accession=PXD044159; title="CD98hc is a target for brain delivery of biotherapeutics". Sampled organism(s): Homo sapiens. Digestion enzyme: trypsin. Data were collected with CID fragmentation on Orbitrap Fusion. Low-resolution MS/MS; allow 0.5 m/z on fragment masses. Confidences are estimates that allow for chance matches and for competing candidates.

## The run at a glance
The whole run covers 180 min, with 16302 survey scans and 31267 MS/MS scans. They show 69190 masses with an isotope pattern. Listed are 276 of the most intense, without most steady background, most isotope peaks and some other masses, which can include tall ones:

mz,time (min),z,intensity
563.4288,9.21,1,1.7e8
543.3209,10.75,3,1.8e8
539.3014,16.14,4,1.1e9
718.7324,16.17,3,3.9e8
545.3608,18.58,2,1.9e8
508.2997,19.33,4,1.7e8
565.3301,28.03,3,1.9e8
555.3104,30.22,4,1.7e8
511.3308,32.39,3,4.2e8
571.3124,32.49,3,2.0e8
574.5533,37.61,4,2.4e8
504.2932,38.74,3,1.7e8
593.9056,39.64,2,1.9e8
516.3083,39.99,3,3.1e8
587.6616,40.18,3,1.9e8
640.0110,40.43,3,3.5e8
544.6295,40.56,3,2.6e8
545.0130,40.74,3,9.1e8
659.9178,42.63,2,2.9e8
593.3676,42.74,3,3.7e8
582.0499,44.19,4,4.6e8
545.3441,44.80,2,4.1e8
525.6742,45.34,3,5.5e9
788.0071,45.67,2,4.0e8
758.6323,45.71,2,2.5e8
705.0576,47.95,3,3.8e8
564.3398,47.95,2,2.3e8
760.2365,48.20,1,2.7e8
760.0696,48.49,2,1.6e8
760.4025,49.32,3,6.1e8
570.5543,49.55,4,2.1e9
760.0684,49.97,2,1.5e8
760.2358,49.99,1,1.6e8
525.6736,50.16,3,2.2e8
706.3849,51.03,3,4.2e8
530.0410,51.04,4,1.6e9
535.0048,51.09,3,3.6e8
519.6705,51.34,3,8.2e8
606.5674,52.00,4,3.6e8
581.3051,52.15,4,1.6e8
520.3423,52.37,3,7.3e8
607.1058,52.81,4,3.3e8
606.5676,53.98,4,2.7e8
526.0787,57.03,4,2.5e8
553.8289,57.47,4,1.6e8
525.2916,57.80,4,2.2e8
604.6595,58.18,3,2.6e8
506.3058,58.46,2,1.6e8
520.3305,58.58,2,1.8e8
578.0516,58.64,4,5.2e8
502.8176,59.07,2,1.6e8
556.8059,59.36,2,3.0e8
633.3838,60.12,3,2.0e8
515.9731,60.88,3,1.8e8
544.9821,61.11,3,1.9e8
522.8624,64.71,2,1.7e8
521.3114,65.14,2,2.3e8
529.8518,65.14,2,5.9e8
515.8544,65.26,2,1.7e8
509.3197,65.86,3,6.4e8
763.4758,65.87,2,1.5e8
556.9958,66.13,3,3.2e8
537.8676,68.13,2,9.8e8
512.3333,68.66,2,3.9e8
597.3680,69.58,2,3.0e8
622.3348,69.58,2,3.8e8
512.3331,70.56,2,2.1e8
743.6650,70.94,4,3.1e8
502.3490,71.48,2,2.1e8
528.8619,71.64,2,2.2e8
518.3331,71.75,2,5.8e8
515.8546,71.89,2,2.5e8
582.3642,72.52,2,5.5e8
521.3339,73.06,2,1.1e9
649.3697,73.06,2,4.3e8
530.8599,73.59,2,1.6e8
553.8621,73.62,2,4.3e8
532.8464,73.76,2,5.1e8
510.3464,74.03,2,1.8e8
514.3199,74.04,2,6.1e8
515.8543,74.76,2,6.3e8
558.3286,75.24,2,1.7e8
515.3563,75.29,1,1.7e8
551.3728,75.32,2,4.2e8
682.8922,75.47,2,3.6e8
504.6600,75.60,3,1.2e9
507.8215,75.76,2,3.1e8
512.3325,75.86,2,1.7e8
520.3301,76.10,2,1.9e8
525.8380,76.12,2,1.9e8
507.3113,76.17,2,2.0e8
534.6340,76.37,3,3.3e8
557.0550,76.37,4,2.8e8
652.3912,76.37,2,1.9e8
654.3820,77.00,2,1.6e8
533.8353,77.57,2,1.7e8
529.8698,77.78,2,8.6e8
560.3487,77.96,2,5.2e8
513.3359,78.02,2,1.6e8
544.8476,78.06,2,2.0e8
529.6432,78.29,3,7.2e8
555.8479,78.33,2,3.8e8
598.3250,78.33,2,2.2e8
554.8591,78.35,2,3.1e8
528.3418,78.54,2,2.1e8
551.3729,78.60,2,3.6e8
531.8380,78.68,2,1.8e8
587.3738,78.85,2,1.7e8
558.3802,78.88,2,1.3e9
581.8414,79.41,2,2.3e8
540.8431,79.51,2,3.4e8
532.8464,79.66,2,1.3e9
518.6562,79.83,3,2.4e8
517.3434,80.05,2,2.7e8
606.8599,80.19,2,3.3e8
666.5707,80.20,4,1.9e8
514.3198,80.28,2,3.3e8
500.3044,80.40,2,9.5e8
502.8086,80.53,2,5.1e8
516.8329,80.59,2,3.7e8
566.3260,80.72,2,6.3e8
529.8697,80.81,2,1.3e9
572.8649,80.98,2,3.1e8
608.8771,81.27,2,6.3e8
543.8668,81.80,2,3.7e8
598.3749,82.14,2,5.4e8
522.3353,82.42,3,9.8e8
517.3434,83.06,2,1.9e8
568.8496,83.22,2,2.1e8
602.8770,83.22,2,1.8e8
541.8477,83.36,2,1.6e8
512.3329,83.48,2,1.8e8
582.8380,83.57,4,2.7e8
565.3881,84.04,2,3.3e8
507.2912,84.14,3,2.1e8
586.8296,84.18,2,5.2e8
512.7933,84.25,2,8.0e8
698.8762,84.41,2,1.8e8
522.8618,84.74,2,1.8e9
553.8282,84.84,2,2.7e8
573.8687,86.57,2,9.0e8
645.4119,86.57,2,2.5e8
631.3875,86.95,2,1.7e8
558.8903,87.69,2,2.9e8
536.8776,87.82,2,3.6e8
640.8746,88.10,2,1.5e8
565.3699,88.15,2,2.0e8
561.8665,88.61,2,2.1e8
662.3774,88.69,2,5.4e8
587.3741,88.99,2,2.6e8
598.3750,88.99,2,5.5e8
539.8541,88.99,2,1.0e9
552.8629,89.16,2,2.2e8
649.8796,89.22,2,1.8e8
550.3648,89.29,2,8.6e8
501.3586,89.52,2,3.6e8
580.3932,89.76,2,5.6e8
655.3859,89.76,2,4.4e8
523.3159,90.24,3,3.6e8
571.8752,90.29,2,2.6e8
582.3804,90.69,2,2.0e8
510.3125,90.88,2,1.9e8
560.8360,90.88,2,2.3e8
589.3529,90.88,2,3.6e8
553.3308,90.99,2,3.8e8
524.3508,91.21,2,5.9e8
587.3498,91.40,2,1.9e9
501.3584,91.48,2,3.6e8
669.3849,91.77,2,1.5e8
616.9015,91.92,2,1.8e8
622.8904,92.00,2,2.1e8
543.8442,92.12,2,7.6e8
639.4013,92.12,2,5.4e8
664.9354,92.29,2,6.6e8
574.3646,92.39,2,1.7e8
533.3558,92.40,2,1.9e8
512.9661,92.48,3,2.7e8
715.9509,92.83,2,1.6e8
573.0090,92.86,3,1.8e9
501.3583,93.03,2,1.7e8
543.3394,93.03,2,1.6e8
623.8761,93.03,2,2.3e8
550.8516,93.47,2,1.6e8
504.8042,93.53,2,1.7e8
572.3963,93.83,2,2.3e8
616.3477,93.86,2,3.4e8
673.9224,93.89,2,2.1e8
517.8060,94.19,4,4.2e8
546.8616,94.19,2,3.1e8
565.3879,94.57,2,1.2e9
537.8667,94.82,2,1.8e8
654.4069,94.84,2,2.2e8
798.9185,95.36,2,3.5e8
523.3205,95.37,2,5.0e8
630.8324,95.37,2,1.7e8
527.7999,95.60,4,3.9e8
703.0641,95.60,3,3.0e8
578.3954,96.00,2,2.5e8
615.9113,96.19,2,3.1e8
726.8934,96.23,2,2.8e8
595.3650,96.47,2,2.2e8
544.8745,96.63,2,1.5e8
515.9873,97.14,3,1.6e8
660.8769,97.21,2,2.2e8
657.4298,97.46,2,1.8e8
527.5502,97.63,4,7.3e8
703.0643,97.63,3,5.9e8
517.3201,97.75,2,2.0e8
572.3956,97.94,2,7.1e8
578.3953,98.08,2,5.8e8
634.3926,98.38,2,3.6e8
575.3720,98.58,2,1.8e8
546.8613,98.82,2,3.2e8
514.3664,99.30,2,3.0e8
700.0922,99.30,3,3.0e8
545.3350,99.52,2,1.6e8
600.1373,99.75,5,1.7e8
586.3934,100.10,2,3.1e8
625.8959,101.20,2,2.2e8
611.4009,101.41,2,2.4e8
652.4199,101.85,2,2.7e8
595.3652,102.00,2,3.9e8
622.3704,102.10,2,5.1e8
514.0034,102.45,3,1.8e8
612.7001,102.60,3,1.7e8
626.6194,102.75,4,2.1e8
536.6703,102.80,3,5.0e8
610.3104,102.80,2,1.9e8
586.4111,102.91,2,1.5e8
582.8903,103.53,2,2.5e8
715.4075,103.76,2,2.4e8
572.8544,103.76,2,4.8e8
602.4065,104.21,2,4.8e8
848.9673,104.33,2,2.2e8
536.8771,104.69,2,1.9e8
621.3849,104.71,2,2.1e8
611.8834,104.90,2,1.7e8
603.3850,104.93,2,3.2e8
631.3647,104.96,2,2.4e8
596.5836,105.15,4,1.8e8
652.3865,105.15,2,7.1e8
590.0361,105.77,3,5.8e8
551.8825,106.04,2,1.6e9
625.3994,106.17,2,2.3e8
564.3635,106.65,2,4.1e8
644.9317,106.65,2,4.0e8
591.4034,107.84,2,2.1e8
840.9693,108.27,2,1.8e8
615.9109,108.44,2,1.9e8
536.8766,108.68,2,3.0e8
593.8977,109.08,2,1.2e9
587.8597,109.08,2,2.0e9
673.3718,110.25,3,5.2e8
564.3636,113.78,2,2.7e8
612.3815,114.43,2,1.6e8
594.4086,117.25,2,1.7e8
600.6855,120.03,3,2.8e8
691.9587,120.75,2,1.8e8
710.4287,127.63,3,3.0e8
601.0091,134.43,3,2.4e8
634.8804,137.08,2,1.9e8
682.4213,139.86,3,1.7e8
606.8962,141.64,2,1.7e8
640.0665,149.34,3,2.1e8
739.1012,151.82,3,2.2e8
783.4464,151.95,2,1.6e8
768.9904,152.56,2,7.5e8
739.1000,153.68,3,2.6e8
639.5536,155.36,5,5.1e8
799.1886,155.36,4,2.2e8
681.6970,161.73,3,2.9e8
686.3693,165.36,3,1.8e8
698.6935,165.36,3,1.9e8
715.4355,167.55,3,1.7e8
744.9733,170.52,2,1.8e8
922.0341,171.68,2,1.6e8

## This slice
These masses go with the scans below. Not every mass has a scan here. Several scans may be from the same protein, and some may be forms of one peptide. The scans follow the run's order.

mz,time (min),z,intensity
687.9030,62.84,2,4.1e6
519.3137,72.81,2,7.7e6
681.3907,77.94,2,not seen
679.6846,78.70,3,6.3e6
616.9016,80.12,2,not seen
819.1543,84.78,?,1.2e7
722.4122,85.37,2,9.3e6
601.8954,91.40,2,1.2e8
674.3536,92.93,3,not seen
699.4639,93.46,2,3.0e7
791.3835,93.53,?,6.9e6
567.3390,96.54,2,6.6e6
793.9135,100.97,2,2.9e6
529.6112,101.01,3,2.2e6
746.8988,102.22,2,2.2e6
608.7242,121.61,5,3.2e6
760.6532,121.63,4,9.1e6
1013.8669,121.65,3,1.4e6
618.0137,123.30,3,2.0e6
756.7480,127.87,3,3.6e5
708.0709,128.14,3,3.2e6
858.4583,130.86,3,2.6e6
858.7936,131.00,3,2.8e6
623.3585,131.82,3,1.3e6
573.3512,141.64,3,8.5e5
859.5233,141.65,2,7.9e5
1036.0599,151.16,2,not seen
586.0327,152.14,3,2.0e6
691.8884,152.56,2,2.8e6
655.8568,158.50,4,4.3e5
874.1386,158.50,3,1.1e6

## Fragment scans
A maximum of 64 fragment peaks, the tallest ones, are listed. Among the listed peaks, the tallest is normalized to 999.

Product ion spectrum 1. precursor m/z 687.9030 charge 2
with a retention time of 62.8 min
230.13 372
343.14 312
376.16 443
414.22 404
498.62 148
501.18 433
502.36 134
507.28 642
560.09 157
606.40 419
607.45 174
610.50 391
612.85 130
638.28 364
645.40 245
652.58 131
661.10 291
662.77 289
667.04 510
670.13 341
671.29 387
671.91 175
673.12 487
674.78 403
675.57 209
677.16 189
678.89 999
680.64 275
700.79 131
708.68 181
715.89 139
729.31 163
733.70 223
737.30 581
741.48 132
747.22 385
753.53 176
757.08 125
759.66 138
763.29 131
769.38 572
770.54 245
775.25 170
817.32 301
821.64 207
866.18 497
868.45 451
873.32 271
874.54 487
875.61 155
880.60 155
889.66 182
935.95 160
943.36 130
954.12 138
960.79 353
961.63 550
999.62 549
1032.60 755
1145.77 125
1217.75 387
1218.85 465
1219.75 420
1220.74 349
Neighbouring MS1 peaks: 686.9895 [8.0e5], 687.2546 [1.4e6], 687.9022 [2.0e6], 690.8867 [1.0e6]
Peak assignments:
376.16 y1
507.28 y2
606.40 y3
737.30 y4
874.54 y5
961.63 y6
1032.60 y7
343.14 b1
414.22 b2
501.18 b3
638.28 b4
769.38 b5
868.45 b6
999.62 b7
678.89 parent-H2O 2+
502.36 b3 isotope
607.45 y3 isotope
770.54 b5 isotope
875.61 y5 isotope
Assignment: [TMT6plex]-LASHMVMK[TMT6plex] (confidence 99%)
From: Apolipoprotein L2 (APOL2, Q9BQE5)

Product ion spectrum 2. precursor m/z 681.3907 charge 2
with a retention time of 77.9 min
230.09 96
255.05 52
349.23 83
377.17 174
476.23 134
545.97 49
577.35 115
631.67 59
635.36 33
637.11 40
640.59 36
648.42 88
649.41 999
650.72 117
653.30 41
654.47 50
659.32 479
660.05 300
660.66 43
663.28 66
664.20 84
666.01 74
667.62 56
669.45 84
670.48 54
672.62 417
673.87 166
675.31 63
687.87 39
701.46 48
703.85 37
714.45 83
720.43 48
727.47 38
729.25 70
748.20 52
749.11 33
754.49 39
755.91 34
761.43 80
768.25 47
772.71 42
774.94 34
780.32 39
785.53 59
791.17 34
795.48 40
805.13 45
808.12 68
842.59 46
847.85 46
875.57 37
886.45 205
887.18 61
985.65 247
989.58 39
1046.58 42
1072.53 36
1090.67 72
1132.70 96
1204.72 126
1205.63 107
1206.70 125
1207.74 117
Peak assignments:
714.45 y6
785.53 y7
886.45 y8
985.65 y9
377.17 b1
476.23 b2
577.35 b3
648.42 b4
761.43 b5
875.57 b6
989.58 b7
1090.67 b8
255.05 y2-NH3
1072.53 b8-H2O
349.23 a1
672.62 parent-H2O 2+
Assignment: [TMT6plex]-FVTAINNTPR (confidence 99%)
From: DENN domain-containing protein 5A (DENND5A, Q6IQ26)

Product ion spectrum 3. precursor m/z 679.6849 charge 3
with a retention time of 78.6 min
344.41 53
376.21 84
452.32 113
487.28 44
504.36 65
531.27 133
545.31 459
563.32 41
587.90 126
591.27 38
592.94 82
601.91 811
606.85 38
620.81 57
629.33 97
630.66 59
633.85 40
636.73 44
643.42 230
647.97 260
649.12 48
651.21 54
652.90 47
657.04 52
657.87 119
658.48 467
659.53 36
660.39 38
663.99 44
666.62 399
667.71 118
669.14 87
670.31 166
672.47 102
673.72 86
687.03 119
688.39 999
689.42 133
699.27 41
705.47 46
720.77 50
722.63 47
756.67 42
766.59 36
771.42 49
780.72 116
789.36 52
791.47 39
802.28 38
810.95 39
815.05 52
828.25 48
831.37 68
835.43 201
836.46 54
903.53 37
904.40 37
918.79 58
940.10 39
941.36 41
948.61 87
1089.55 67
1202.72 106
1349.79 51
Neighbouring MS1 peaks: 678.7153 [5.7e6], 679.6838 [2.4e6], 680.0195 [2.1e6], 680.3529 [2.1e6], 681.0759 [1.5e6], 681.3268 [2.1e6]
Peak assignments:
376.21 y1
504.36 y2
591.27 y3
688.39 y4
835.43 y5
948.61 y6
629.33 b3
789.36 b4
903.53 b5
452.32 b5 2+
1089.55 b6
545.31 b6 2+
1202.72 b7
601.91 b7 2+
831.37 b11 2+
487.28 y2-NH3
670.31 y4-H2O
771.42 b4-H2O
592.94 b7-H2O 2+
673.72 parent-H2O 3+
689.42 y4 isotope
836.46 y5 isotope
Assignment: [TMT6plex]-VYHC[Carbamidomethyl]NWLM[Oxidation]PSQK[TMT6plex] (confidence 99%)
From: Inositol 1,4,5-trisphosphate-gated calcium channel ITPR1 (ITPR1, Q14643)

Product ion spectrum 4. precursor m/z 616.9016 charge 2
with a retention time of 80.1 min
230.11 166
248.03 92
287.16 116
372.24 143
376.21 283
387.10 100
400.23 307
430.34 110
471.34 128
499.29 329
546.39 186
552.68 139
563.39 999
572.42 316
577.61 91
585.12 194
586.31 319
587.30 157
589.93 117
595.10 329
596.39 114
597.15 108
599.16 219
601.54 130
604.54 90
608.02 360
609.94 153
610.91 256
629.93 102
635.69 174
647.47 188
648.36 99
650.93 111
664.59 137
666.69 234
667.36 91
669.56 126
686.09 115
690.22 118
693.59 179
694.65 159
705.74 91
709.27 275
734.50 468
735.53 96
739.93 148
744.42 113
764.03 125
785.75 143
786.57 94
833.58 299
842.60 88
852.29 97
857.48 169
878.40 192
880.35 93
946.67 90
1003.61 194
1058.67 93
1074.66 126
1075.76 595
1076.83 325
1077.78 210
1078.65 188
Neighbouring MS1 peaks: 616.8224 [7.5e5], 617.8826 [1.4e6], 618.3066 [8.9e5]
Peak assignments:
376.21 y1
647.47 y4
734.50 y5
833.58 y6
946.67 y7
287.16 b1
400.23 b2
499.29 b3
586.31 b4
857.48 b7
372.24 a2
471.34 a3
608.02 parent-H2O 2+
587.30 b4 isotope
648.36 y4 isotope
735.53 y5 isotope
Assignment: [TMT6plex]-GLVSLSAK[TMT6plex] (confidence 98%)
From: Arrestin domain-containing protein 2 (ARRDC2, Q8TBH0)

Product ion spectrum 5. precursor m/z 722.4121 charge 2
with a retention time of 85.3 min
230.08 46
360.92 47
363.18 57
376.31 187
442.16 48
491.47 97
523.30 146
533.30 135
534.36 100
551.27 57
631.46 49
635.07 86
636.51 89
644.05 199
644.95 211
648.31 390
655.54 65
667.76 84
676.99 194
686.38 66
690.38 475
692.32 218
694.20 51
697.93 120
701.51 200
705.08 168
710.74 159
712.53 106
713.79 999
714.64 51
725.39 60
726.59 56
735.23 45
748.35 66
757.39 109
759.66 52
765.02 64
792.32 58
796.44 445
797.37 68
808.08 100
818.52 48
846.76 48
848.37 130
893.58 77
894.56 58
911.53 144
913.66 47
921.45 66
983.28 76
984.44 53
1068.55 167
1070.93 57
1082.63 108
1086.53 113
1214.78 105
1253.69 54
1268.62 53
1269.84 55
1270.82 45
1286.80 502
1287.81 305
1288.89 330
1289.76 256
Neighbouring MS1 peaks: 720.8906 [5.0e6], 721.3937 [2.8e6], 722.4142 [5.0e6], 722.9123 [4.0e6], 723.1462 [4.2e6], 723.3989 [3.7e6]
Peak assignments:
376.31 y1
523.30 y2
636.51 y3
796.44 y4
911.53 y5
533.30 b2
648.31 b3
921.45 b5
1068.55 b6
631.46 b3-NH3
713.79 parent-H2O 2+
797.37 y4 isotope
Assignment: [TMT6plex]-FRDC[Carbamidomethyl]LFK[TMT6plex] (confidence 99%)
From: Inositol 1,4,5-trisphosphate-gated calcium channel ITPR1 (ITPR1, Q14643) (or a close relative)

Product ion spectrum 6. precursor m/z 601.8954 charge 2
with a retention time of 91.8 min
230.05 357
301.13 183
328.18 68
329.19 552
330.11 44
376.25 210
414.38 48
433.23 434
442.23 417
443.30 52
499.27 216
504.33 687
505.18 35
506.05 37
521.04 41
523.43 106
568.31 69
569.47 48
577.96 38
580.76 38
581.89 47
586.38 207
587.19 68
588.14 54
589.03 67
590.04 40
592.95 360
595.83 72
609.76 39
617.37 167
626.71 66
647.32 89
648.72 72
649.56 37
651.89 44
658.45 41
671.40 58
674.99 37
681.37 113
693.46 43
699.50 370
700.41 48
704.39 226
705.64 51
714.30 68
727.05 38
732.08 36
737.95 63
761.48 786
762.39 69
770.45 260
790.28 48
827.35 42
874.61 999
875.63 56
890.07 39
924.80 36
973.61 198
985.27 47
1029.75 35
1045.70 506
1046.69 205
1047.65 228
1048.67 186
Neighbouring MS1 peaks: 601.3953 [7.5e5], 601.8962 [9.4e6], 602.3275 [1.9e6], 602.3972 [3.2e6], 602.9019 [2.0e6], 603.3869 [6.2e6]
Peak assignments:
376.25 y1
433.23 y2
504.33 y3
617.37 y4
704.39 y5
761.48 y6
874.61 y7
329.19 b1
442.23 b2
499.27 b3
586.38 b4
699.50 b5
770.45 b6
568.31 b4-H2O
681.37 b5-H2O
301.13 a1
414.38 a2
671.40 a5
592.95 parent-H2O 2+
443.30 b2 isotope
505.18 y3 isotope
587.19 b4 isotope
700.41 b5 isotope
762.39 y6 isotope
875.63 y7 isotope
Assignment: [TMT6plex]-VLGSIAGK[TMT6plex] (confidence 99%)
From: Inositol 1,4,5-trisphosphate-gated calcium channel ITPR1 (ITPR1, Q14643)

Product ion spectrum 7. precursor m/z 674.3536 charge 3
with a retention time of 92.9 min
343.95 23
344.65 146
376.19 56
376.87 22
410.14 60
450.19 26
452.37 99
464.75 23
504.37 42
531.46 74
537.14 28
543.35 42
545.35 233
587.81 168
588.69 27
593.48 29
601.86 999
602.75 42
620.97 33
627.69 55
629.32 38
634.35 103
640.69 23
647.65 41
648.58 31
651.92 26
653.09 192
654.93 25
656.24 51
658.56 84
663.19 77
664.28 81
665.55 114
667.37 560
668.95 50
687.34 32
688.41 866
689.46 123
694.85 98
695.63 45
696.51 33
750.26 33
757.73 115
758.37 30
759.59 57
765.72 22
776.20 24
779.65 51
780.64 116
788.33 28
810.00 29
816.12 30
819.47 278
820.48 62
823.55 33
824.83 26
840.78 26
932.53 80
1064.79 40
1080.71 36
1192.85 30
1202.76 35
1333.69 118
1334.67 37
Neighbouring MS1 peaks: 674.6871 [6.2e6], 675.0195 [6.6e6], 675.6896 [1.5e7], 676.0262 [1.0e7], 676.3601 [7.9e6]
Relative to scan 3, this peptide measures about 15.99 Da lighter. Shared peaks include scan 3's b3, b5 2+, b6 2+, b7 2+, y1, y2 and y4. Moved by the same mass, divided by the ion's charge: that scan's b11 2+ to 823.55, y5 to 819.47, y6 to 932.53.
Peak assignments:
376.19 y1
504.37 y2
688.41 y4
344.65 y4 2+
819.47 y5
932.53 y6
629.32 b3
452.37 b5 2+
545.35 b6 2+
601.86 b7 2+
1333.69 b8
667.37 b8 2+
759.59 b10 2+
823.55 b11 2+
658.56 b8-H2O 2+
689.46 y4 isotope
820.48 y5 isotope
1334.67 b8 isotope
Assignment: [TMT6plex]-VYHC[Carbamidomethyl]NWLMPSQK[TMT6plex] (confidence 99%)
From: Inositol 1,4,5-trisphosphate-gated calcium channel ITPR1 (ITPR1, Q14643)

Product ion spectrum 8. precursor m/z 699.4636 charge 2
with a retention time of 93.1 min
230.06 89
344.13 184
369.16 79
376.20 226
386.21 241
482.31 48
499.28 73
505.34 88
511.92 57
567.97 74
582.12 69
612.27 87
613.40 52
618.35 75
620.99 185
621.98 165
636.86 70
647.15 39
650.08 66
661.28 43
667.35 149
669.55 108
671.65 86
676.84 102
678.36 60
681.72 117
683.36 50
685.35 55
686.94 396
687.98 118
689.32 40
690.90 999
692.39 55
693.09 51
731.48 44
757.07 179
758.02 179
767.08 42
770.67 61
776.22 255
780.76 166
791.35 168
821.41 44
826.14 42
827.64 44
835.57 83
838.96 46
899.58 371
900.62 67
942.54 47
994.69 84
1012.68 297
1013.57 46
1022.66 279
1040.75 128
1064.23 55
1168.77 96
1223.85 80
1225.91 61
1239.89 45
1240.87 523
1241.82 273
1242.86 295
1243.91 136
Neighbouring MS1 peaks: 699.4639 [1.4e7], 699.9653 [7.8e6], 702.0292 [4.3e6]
Peak assignments:
376.20 y1
505.34 y2
618.35 y3
731.48 y4
899.58 y6
1012.68 y7
386.21 b1
499.28 b2
667.35 b4
780.76 b5
1022.66 b7
482.31 b2-NH3
994.69 y7-H2O or a7
690.90 parent-H2O 2+
900.62 y6 isotope
1013.57 y7 isotope
Assignment: [TMT6plex]-RLPALLEK[TMT6plex] (confidence 98%)
From: Inositol 1,4,5-trisphosphate-gated calcium channel ITPR1 (ITPR1, Q14643) (or a close relative)

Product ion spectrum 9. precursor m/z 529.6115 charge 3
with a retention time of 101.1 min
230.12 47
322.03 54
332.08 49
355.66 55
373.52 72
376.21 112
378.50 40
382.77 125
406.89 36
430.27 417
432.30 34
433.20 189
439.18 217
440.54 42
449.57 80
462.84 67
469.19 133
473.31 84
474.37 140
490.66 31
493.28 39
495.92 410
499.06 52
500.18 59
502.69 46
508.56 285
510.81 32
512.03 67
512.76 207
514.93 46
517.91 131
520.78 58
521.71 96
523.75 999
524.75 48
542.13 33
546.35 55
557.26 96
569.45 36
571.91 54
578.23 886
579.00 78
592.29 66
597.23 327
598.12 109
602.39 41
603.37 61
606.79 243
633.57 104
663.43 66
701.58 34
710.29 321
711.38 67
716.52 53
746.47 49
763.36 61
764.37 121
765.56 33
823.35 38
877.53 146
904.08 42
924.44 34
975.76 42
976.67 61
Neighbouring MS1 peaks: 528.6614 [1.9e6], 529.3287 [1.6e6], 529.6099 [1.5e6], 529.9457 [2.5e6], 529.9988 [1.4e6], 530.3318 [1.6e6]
Peak assignments:
469.19 y3
597.23 y4
710.29 y5
355.66 y5 2+
823.35 y6
924.44 y7
462.84 y7 2+
663.43 b4
764.37 b5
382.77 b5 2+
877.53 b6
439.18 b6 2+
495.92 b7 2+
633.57 b9 2+
517.91 y8-H2O 2+
430.27 b6-H2O 2+
523.75 parent-H2O 3+
598.12 y4 isotope
711.38 y5 isotope
765.56 b5 isotope
Assignment: [TMT6plex]-ASFQTLIQM[Oxidation]M[Oxidation]R (confidence 99%)
From: Inositol 1,4,5-trisphosphate-gated calcium channel ITPR1 (ITPR1, Q14643)

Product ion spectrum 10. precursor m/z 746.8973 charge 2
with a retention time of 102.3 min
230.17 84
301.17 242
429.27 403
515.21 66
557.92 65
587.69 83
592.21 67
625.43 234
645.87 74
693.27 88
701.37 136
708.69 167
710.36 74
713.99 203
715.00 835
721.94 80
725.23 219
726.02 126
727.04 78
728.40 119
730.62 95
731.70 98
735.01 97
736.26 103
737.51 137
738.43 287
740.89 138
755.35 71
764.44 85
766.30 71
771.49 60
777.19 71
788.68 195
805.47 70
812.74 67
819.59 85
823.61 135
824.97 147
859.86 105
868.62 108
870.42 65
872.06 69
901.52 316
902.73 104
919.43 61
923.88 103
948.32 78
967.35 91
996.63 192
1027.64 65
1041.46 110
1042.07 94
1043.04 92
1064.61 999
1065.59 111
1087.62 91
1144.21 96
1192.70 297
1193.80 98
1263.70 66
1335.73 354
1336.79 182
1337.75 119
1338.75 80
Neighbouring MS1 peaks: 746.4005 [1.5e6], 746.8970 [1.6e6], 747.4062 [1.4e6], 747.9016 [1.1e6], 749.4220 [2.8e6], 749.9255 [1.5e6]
Peak assignments:
592.21 y4
755.35 y5
967.35 y7
1064.61 y8
1192.70 y9
301.17 b1
429.27 b2
625.43 b4
901.52 b6
1087.62 b7
1065.59 y8 isotope
1193.80 y9 isotope
Assignment: [TMT6plex]-AQPVLYWC[Carbamidomethyl]AR (confidence 99%)
From: Inositol 1,4,5-trisphosphate-gated calcium channel ITPR1 (ITPR1, Q14643)

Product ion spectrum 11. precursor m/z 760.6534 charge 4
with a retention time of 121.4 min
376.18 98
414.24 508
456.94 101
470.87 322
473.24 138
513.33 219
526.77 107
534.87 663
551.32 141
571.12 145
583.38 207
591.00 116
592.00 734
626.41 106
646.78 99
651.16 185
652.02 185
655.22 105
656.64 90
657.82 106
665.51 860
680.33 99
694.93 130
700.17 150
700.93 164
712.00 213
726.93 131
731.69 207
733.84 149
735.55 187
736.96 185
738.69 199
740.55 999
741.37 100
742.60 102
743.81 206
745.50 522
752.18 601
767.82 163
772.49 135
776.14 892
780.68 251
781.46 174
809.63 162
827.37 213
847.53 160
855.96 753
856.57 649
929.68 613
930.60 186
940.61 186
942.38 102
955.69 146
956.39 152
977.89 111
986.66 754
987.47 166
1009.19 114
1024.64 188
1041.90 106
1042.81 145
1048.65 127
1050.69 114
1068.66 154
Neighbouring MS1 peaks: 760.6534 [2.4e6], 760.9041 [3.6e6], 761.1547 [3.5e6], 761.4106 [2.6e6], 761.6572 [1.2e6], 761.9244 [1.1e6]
Peak assignments:
376.18 y1
513.33 y2
626.41 y3
591.00 y8 2+
740.55 y11 2+
776.14 y12 2+
855.96 y13 2+
929.68 y14 2+
986.66 y15 2+
414.24 b2
551.32 b3
680.33 b4
827.37 b5
940.61 b6
470.87 b6 2+
1068.66 b7
534.87 b7 2+
592.00 b8 2+
665.51 b9 2+
745.50 b10 2+
809.63 b12 2+
Assignment: [TMT6plex]-LAHEFLQNFC[Carbamidomethyl]AGNQQNQALLHK[TMT6plex] (confidence 99%)
From: Inositol 1,4,5-trisphosphate-gated calcium channel ITPR1 (ITPR1, Q14643)

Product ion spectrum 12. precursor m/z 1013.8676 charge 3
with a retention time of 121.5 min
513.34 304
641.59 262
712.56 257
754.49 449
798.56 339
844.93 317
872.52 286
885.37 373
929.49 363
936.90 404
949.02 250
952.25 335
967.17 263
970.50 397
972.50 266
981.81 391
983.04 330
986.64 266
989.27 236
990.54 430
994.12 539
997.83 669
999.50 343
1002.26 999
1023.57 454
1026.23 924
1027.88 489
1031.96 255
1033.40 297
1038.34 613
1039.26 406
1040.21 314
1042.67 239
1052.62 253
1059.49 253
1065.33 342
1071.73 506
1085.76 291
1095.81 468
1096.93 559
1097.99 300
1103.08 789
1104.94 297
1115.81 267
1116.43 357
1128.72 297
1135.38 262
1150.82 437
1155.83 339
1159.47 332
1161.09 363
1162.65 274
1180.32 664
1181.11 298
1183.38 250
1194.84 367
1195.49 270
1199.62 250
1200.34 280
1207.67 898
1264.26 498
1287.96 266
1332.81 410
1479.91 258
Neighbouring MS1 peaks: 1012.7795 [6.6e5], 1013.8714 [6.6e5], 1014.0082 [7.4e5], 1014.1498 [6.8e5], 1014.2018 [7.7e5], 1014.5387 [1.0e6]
The same neutral mass as scan 11, in a different charge state and at about the same time. The peaks in common include that scan's y2, y14 2+ and y15 2+.
Peak assignments:
513.34 y2
1052.62 y7
1479.91 y11
929.49 y14 2+
986.64 y15 2+
1115.81 b17 2+
1207.67 b19 2+
1264.26 b20 2+
1332.81 b21 2+
1162.65 y8-H2O
1042.67 b16-H2O 2+
Assignment: [TMT6plex]-LAHEFLQNFC[Carbamidomethyl]AGNQQNQALLHK[TMT6plex] (confidence 90%)
From: Inositol 1,4,5-trisphosphate-gated calcium channel ITPR1 (ITPR1, Q14643)

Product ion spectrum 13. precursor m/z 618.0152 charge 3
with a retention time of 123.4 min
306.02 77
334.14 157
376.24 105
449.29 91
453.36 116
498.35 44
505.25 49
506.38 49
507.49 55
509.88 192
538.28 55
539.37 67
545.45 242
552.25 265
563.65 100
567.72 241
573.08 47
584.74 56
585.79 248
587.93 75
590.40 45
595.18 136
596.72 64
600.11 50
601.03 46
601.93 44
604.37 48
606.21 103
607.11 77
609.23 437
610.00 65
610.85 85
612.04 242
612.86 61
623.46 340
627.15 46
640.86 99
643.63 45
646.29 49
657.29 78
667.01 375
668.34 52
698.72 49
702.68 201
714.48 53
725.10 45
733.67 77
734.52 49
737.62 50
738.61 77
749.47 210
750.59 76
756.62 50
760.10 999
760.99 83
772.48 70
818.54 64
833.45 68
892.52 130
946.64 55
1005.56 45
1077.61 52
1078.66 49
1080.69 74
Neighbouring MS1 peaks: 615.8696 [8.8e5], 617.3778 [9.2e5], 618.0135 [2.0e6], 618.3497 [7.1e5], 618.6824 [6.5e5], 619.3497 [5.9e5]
Peak assignments:
376.24 y1
539.37 y2
749.47 y4
453.36 y5 2+
509.88 y6 2+
545.45 y7 2+
595.18 y8 2+
623.46 y9 2+
667.01 y10 2+
702.68 y11 2+
760.10 y12 2+
334.14 b2
449.29 b3
552.25 b10 2+
646.29 b6-H2O
612.04 parent-H2O 3+
750.59 y4 isotope
Assignment: FWDASGVALRPLYK[TMT6plex] (confidence 99%)
From: Lethal(2) giant larvae protein homolog 1 (LLGL1, Q15334)

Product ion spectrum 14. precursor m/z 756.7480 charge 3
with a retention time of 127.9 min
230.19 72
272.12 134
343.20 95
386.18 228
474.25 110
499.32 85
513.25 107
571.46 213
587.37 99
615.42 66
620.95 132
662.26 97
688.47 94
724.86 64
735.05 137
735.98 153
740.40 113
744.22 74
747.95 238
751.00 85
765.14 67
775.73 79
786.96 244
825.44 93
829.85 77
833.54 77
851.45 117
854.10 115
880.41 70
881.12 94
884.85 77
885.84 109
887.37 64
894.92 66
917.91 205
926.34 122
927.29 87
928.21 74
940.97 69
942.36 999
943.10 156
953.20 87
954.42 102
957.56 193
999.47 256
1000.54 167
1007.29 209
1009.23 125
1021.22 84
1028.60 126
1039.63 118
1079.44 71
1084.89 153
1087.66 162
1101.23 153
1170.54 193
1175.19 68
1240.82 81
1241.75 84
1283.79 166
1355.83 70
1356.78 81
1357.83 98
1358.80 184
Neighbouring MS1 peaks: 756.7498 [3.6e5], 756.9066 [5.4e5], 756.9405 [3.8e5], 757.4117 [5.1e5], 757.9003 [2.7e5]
Peak assignments:
272.12 y2
386.18 y3
499.32 y4
740.40 y6
957.56 y8
615.42 b4
571.46 b9 2+
765.14 b13 2+
885.84 b15 2+
942.36 b16 2+
587.37 a4
620.95 y11 2+ or b10 2+
1028.60 y9 or b8
1240.82 y11 or b10
751.00 parent-H2O 3+
Assignment: [TMT6plex]-GLSQPTTNLVAGC[Carbamidomethyl]LQLNPR (confidence 90%)
From: Neurogenic differentiation factor 1 (NEUROD1, Q13562)

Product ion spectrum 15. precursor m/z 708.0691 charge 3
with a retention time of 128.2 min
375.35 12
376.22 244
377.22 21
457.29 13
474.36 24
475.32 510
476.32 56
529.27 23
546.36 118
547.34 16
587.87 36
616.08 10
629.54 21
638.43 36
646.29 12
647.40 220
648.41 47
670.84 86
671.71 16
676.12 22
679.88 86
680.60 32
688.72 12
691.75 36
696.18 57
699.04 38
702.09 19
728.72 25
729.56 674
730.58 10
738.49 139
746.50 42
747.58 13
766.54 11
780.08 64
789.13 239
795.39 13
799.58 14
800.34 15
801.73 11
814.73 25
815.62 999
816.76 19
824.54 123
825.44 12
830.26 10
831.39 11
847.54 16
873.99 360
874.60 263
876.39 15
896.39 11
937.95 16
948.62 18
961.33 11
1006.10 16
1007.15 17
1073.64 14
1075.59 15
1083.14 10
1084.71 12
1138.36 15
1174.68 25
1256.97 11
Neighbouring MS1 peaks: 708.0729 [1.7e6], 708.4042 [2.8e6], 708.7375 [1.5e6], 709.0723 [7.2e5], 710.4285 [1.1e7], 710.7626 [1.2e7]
Peak assignments:
376.22 y1
475.32 y2
546.36 y3
647.40 y4
746.50 y5
1174.68 b9
587.87 b9 2+
638.43 b10 2+
738.49 b12 2+
789.13 b13 2+
824.54 b14 2+
873.99 b15 2+
679.88 b11-H2O 2+
729.56 b12-H2O 2+
780.08 b13-H2O 2+
815.62 b14-H2O 2+
377.22 y1 isotope
476.32 y2 isotope
547.34 y3 isotope
648.41 y4 isotope
747.58 y5 isotope
Assignment: [TMT6plex]-TVMPC[Carbamidomethyl]GTVVTTVTAVK[TMT6plex] (confidence 99%)
From: C2 domain-containing protein 2 (C2CD2, Q9Y426)

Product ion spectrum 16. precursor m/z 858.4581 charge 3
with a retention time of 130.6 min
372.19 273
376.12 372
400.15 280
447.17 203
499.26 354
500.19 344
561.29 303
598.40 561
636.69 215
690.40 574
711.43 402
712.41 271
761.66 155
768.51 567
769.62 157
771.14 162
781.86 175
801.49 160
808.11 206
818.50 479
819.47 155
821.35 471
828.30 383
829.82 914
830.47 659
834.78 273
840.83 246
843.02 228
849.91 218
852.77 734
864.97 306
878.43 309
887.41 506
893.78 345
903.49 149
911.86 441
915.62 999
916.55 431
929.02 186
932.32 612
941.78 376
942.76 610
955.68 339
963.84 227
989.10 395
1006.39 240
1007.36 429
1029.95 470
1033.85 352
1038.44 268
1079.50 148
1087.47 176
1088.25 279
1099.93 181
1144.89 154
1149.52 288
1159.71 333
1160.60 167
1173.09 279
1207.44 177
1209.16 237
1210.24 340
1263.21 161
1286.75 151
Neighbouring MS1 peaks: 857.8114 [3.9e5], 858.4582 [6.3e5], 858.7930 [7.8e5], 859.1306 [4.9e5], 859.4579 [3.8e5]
Peak assignments:
376.12 y1
447.17 y2
561.29 y3
690.40 y4
818.50 y5
955.68 y6
1159.71 y8
829.82 y12 2+
903.49 y13 2+
932.32 y14 2+
1038.44 y16 2+
1087.47 y17 2+
400.15 b2
499.26 b3
598.40 b4
711.43 b5
768.51 b6
915.62 b7
1286.75 b10
878.43 b14 2+
942.76 b15 2+
1007.36 b16 2+
1099.93 b18 2+
372.19 a2
781.86 y11 2+ or b12 2+
852.77 parent-H2O 3+
769.62 b6 isotope
819.47 y5 isotope
916.55 b7 isotope
1160.60 y8 isotope
Assignment: [TMT6plex]-GLVVLGFPC[Carbamidomethyl]NQFGHQENAK[TMT6plex] (confidence 99%)
From: Glutathione peroxidase 1 (GPX1, P07203)

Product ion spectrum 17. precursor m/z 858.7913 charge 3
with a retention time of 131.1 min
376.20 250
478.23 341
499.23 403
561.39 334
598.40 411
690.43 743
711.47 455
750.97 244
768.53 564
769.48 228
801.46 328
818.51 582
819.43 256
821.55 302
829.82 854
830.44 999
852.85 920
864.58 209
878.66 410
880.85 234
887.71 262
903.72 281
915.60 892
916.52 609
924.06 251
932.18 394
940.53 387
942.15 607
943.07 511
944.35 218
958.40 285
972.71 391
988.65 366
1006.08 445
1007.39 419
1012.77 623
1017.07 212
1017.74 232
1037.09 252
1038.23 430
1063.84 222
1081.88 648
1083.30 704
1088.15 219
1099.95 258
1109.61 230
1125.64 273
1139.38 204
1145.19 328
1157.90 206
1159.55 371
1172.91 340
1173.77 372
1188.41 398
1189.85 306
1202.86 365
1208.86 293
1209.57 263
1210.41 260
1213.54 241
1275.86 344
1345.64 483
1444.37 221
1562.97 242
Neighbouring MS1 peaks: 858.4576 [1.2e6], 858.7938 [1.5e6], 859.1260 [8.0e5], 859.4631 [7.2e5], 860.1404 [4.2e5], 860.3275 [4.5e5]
Peak assignments:
376.20 y1
561.39 y3
690.43 y4
818.51 y5
478.23 y6 2+
1159.55 y8
829.82 y12 2+
903.72 y13 2+
932.18 y14 2+
988.65 y15 2+
1038.23 y16 2+
499.23 b3
598.40 b4
711.47 b5
768.53 b6
915.60 b7
878.66 b14 2+
1007.39 b16 2+
1063.84 b17 2+
1099.95 b18 2+
852.85 parent-H2O 3+
769.48 b6 isotope
819.43 y5 isotope
916.52 b7 isotope
Assignment: [TMT6plex]-GLVVLGFPC[Carbamidomethyl]NQFGHQENAK[TMT6plex] isolated at M+1 (confidence 35%) / [TMT6plex]-GLVVLGFPC[Carbamidomethyl]NQ[Deamidated]FGHQENAK[TMT6plex] (confidence 35%) / [TMT6plex]-GLVVLGFPC[Carbamidomethyl]N[Deamidated]QFGHQENAK[TMT6plex] (confidence 20%) / something unlisted (confidence 10%)
From: Glutathione peroxidase 1 (GPX1, P07203)

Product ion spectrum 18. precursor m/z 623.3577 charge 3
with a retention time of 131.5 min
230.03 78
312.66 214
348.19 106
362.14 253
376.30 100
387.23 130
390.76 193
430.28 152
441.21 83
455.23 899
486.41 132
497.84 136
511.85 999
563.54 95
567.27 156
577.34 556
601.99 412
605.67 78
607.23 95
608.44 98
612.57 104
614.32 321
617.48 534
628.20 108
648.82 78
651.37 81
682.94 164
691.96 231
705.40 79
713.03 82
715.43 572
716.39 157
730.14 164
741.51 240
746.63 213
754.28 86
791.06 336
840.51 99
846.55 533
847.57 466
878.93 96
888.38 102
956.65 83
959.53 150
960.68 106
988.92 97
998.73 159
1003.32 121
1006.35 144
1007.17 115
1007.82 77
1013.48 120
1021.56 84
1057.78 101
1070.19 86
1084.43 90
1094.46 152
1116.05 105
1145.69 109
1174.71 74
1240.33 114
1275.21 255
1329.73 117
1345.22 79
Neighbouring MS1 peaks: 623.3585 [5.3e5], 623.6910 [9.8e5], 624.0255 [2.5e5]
Peak assignments:
387.23 y3
486.41 y4
614.32 y5
715.43 y6
846.55 y7
959.53 y8
1145.69 y10
651.37 y12 2+
430.28 b2
567.27 b3
312.66 b4 2+
362.14 b5 2+
390.76 b6 2+
455.23 b7 2+
511.85 b8 2+
577.34 b9 2+
691.96 b11 2+
741.51 b12 2+
791.06 b13 2+
705.40 b5-H2O
682.94 b11-H2O 2+
617.48 parent-H2O 3+
716.39 y6 isotope
960.68 y8 isotope
Assignment: [TMT6plex]-SIHGVGELMTQVVLR (confidence 99%)
From: Inositol 1,4,5-trisphosphate-gated calcium channel ITPR1 (ITPR1, Q14643)

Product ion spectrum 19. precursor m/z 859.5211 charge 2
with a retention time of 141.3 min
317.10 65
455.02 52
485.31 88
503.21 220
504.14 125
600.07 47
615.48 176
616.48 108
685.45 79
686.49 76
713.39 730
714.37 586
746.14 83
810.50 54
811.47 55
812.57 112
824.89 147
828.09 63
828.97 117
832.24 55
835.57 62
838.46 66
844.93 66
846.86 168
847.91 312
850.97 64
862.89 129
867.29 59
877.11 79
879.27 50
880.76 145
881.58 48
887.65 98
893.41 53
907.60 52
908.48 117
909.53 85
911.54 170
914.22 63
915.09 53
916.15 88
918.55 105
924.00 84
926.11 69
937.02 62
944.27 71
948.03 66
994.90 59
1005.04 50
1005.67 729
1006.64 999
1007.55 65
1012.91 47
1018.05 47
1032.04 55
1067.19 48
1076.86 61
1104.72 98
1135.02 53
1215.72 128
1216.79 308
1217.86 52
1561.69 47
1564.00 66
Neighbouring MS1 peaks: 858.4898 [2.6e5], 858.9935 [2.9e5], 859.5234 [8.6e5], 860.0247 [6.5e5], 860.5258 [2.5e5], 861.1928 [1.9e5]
Peak assignments:
615.48 y4
811.47 y6
908.48 y7
455.02 y7 2+
1005.67 y8
1215.72 y10
317.10 b1
503.21 b2
713.39 b4
810.50 b5
907.60 b6
485.31 b2-H2O
685.45 a4
909.53 y7 isotope
Assignment: [TMT6plex]-SWPIPPPVPAAK[TMT6plex] (confidence 99%)
From: C2 domain-containing protein 2 (C2CD2, Q9Y426)

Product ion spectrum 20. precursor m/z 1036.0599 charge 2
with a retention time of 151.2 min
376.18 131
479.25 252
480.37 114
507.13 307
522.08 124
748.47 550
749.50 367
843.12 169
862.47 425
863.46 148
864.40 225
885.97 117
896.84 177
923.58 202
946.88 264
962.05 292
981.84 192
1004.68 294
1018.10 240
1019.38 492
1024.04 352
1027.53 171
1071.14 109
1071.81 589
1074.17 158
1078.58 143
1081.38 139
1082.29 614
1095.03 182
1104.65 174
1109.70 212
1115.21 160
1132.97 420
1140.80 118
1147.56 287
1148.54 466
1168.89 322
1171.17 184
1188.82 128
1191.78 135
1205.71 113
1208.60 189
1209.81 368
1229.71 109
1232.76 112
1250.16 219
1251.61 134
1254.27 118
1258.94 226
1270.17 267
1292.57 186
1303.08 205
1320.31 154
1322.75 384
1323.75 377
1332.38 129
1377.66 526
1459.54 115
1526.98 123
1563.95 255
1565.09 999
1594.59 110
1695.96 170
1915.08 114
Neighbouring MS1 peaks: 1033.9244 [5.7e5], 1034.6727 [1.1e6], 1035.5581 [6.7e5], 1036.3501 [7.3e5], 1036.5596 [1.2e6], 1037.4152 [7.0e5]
Peak assignments:
376.18 y1
748.47 y4
862.47 y5
1147.56 y7
1563.95 y11
507.13 b2
923.58 b6
1109.70 b7
1208.60 b8
1322.75 b9
479.25 a2
863.46 y5 isotope
1323.75 b9 isotope
Assignment: [TMT6plex]-NYPATFWVNPQFK[TMT6plex] isolated at M+1 (confidence 50%) / [TMT6plex]-NYPATFWVN[Deamidated]PQFK[TMT6plex] (confidence 30%) / [TMT6plex]-NYPATFWVNPQ[Deamidated]FK[TMT6plex] (confidence 10%)
From: Calpain-1 catalytic subunit (CAPN1, P07384)

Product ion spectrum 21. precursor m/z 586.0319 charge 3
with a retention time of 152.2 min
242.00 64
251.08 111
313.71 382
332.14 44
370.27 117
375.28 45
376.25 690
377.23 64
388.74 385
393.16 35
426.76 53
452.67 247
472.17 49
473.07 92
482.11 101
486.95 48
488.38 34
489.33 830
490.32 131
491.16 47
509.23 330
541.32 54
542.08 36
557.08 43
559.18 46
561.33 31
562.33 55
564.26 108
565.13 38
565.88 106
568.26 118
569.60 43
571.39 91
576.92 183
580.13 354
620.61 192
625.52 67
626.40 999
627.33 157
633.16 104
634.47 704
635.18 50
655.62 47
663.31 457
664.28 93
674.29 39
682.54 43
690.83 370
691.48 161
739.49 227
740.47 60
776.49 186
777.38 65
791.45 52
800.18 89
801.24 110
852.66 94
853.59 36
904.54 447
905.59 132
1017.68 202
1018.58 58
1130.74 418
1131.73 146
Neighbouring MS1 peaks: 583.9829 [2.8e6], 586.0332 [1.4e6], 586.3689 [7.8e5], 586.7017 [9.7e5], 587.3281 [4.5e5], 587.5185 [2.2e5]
Peak assignments:
376.25 y1
489.33 y2
626.40 y3
313.71 y3 2+
739.49 y4
370.27 y4 2+
852.66 y5
426.76 y5 2+
393.16 b1
564.26 b3
663.31 b4
776.49 b5
388.74 b5 2+
904.54 b6
452.67 b6 2+
1017.68 b7
509.23 b7 2+
1130.74 b8
565.88 b8 2+
634.47 b9 2+
690.83 b10 2+
625.52 b9-H2O 2+
580.13 parent-H2O 3+
377.23 y1 isotope
490.32 y2 isotope
565.13 b3 isotope
627.33 y3 isotope
664.28 b4 isotope
740.47 y4 isotope
777.38 b5 isotope
853.59 y5 isotope
905.59 b6 isotope
1018.58 b7 isotope
1131.73 b8 isotope
Assignment: [TMT6plex]-YGNVIQLLHLK[TMT6plex] (confidence 99%)
From: Inositol 1,4,5-trisphosphate-gated calcium channel ITPR1 (ITPR1, Q14643)

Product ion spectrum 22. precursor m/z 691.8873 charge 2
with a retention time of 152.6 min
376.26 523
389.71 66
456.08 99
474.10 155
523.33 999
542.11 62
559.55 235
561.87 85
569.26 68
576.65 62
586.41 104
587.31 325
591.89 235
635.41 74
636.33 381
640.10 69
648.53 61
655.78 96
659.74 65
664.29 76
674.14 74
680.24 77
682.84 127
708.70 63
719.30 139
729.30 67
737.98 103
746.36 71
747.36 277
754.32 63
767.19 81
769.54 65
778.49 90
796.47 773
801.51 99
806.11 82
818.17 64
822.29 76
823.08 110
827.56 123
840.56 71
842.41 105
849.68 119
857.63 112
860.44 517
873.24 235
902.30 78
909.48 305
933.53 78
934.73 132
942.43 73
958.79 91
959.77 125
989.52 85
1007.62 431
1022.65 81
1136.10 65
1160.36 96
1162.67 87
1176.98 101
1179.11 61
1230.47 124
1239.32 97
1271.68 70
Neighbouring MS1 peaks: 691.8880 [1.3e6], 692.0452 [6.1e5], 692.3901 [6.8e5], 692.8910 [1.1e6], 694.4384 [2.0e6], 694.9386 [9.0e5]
Peak assignments:
376.26 y1
523.33 y2
636.33 y3
796.47 y4
909.48 y5
1022.65 y6
591.89 y7 2+
635.41 y8 2+
474.10 b4
587.31 b5
747.36 b6
860.44 b7
1007.62 b8
569.26 b5-H2O
729.30 b6-H2O
842.41 b7-H2O
989.52 b8-H2O
719.30 a6
682.84 parent-H2O 2+
Assignment: ISC[Carbamidomethyl]LLC[Carbamidomethyl]IFK[TMT6plex] (confidence 99%)
From: Inositol 1,4,5-trisphosphate-gated calcium channel ITPR1 (ITPR1, Q14643)

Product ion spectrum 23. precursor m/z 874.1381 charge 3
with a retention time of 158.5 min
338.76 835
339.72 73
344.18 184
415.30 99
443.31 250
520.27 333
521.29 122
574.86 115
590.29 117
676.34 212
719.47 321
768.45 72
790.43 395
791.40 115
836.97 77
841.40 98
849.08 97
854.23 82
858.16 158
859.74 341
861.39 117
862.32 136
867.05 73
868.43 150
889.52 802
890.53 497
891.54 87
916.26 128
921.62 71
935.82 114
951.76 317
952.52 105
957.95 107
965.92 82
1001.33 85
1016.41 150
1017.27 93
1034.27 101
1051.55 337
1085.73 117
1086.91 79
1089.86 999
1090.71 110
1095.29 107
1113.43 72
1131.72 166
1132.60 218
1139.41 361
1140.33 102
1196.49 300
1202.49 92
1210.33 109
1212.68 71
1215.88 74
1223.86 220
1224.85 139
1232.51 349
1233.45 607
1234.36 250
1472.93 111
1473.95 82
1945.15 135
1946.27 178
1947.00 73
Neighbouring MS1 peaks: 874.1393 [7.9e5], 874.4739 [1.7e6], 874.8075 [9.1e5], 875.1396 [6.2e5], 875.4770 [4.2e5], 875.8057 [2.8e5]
Peak assignments:
520.27 y4
676.34 y5
338.76 y5 2+
791.40 y6
1051.55 y8
574.86 y9 2+
768.45 y14 2+
916.26 y17 2+
951.76 y18 2+
1016.41 y19 2+
1089.86 y20 2+
1139.41 y21 2+
344.18 b1
443.31 b2
590.29 b3
719.47 b4
790.43 b5
889.52 b6
1085.73 b8
1472.93 b13
1945.15 b17
1223.86 b21 2+
415.30 a2
868.43 parent-H2O 3+
521.29 y4 isotope
890.53 b6 isotope
1086.91 b8 isotope
1473.95 b13 isotope
1946.27 b17 isotope
Assignment: [TMT6plex]-NVFEAVPVTTGGAPIFDRPFTR (confidence 99%)
From: Disco-interacting protein 2 homolog A (DIP2A, Q14689)

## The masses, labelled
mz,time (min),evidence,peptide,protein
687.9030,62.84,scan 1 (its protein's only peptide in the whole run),[TMT6plex]-LASHMVMK[TMT6plex],APOL2 (rests on one peptide)
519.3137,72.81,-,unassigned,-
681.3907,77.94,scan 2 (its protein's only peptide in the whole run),[TMT6plex]-FVTAINNTPR,DENND5A (rests on one peptide)
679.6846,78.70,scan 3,[TMT6plex]-VYHC[Carbamidomethyl]NWLM[Oxidation]PSQK[TMT6plex],ITPR1
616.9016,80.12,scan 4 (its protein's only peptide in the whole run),[TMT6plex]-GLVSLSAK[TMT6plex],ARRDC2 (rests on one peptide)
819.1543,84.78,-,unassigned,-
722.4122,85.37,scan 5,[TMT6plex]-FRDC[Carbamidomethyl]LFK[TMT6plex],ITPR1 (or a close relative)
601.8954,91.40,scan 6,[TMT6plex]-VLGSIAGK[TMT6plex],ITPR1
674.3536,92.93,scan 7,[TMT6plex]-VYHC[Carbamidomethyl]NWLMPSQK[TMT6plex],ITPR1
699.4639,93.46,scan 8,[TMT6plex]-RLPALLEK[TMT6plex],ITPR1 (or a close relative)
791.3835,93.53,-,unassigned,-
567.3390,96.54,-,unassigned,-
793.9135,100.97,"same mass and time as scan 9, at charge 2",[TMT6plex]-ASFQTLIQM[Oxidation]M[Oxidation]R,ITPR1
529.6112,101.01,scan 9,[TMT6plex]-ASFQTLIQM[Oxidation]M[Oxidation]R,ITPR1
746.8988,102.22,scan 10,[TMT6plex]-AQPVLYWC[Carbamidomethyl]AR,ITPR1
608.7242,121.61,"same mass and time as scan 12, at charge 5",[TMT6plex]-LAHEFLQNFC[Carbamidomethyl]AGNQQNQALLHK[TMT6plex],ITPR1
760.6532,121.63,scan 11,[TMT6plex]-LAHEFLQNFC[Carbamidomethyl]AGNQQNQALLHK[TMT6plex],ITPR1
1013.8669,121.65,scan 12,[TMT6plex]-LAHEFLQNFC[Carbamidomethyl]AGNQQNQALLHK[TMT6plex],ITPR1
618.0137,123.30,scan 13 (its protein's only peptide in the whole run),FWDASGVALRPLYK[TMT6plex],LLGL1 (rests on one peptide)
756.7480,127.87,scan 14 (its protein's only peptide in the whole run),[TMT6plex]-GLSQPTTNLVAGC[Carbamidomethyl]LQLNPR,NEUROD1 (rests on one peptide)
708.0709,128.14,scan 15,[TMT6plex]-TVMPC[Carbamidomethyl]GTVVTTVTAVK[TMT6plex],C2CD2
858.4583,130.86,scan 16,[TMT6plex]-GLVVLGFPC[Carbamidomethyl]NQFGHQENAK[TMT6plex],GPX1
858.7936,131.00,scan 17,[TMT6plex]-GLVVLGFPC[Carbamidomethyl]NQFGHQENAK[TMT6plex] isolated at M+1 (modification uncertain),GPX1
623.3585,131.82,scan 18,[TMT6plex]-SIHGVGELMTQVVLR,ITPR1
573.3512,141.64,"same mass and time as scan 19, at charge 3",[TMT6plex]-SWPIPPPVPAAK[TMT6plex],C2CD2
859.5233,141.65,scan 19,[TMT6plex]-SWPIPPPVPAAK[TMT6plex],C2CD2
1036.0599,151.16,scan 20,[TMT6plex]-NYPATFWVNPQFK[TMT6plex] isolated at M+1 (modification uncertain),CAPN1
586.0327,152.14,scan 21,[TMT6plex]-YGNVIQLLHLK[TMT6plex],ITPR1
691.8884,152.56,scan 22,ISC[Carbamidomethyl]LLC[Carbamidomethyl]IFK[TMT6plex],ITPR1
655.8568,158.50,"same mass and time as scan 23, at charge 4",[TMT6plex]-NVFEAVPVTTGGAPIFDRPFTR,DIP2A
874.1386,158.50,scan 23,[TMT6plex]-NVFEAVPVTTGGAPIFDRPFTR,DIP2A

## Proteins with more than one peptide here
- Scans 3, 5, 6, 7, 8, 9, 10, 11, 12, 18, 21 and 22: 10 peptides of Inositol 1,4,5-trisphosphate-gated calcium channel ITPR1 (ITPR1, Q14643). These scans cover residues 53-59, 117-127, 137-144, 452-459, 933-947, 1000-1008, 1246-1267, 1359-1369, 1528-1539 and 2270-2279 of its 2758 residues. 2 of the peptides could also come from a close relative.
- Scans 15 and 19: 2 peptides of C2 domain-containing protein 2 (C2CD2, Q9Y426). These scans cover residues 392-403 and 409-424 of its 696 residues.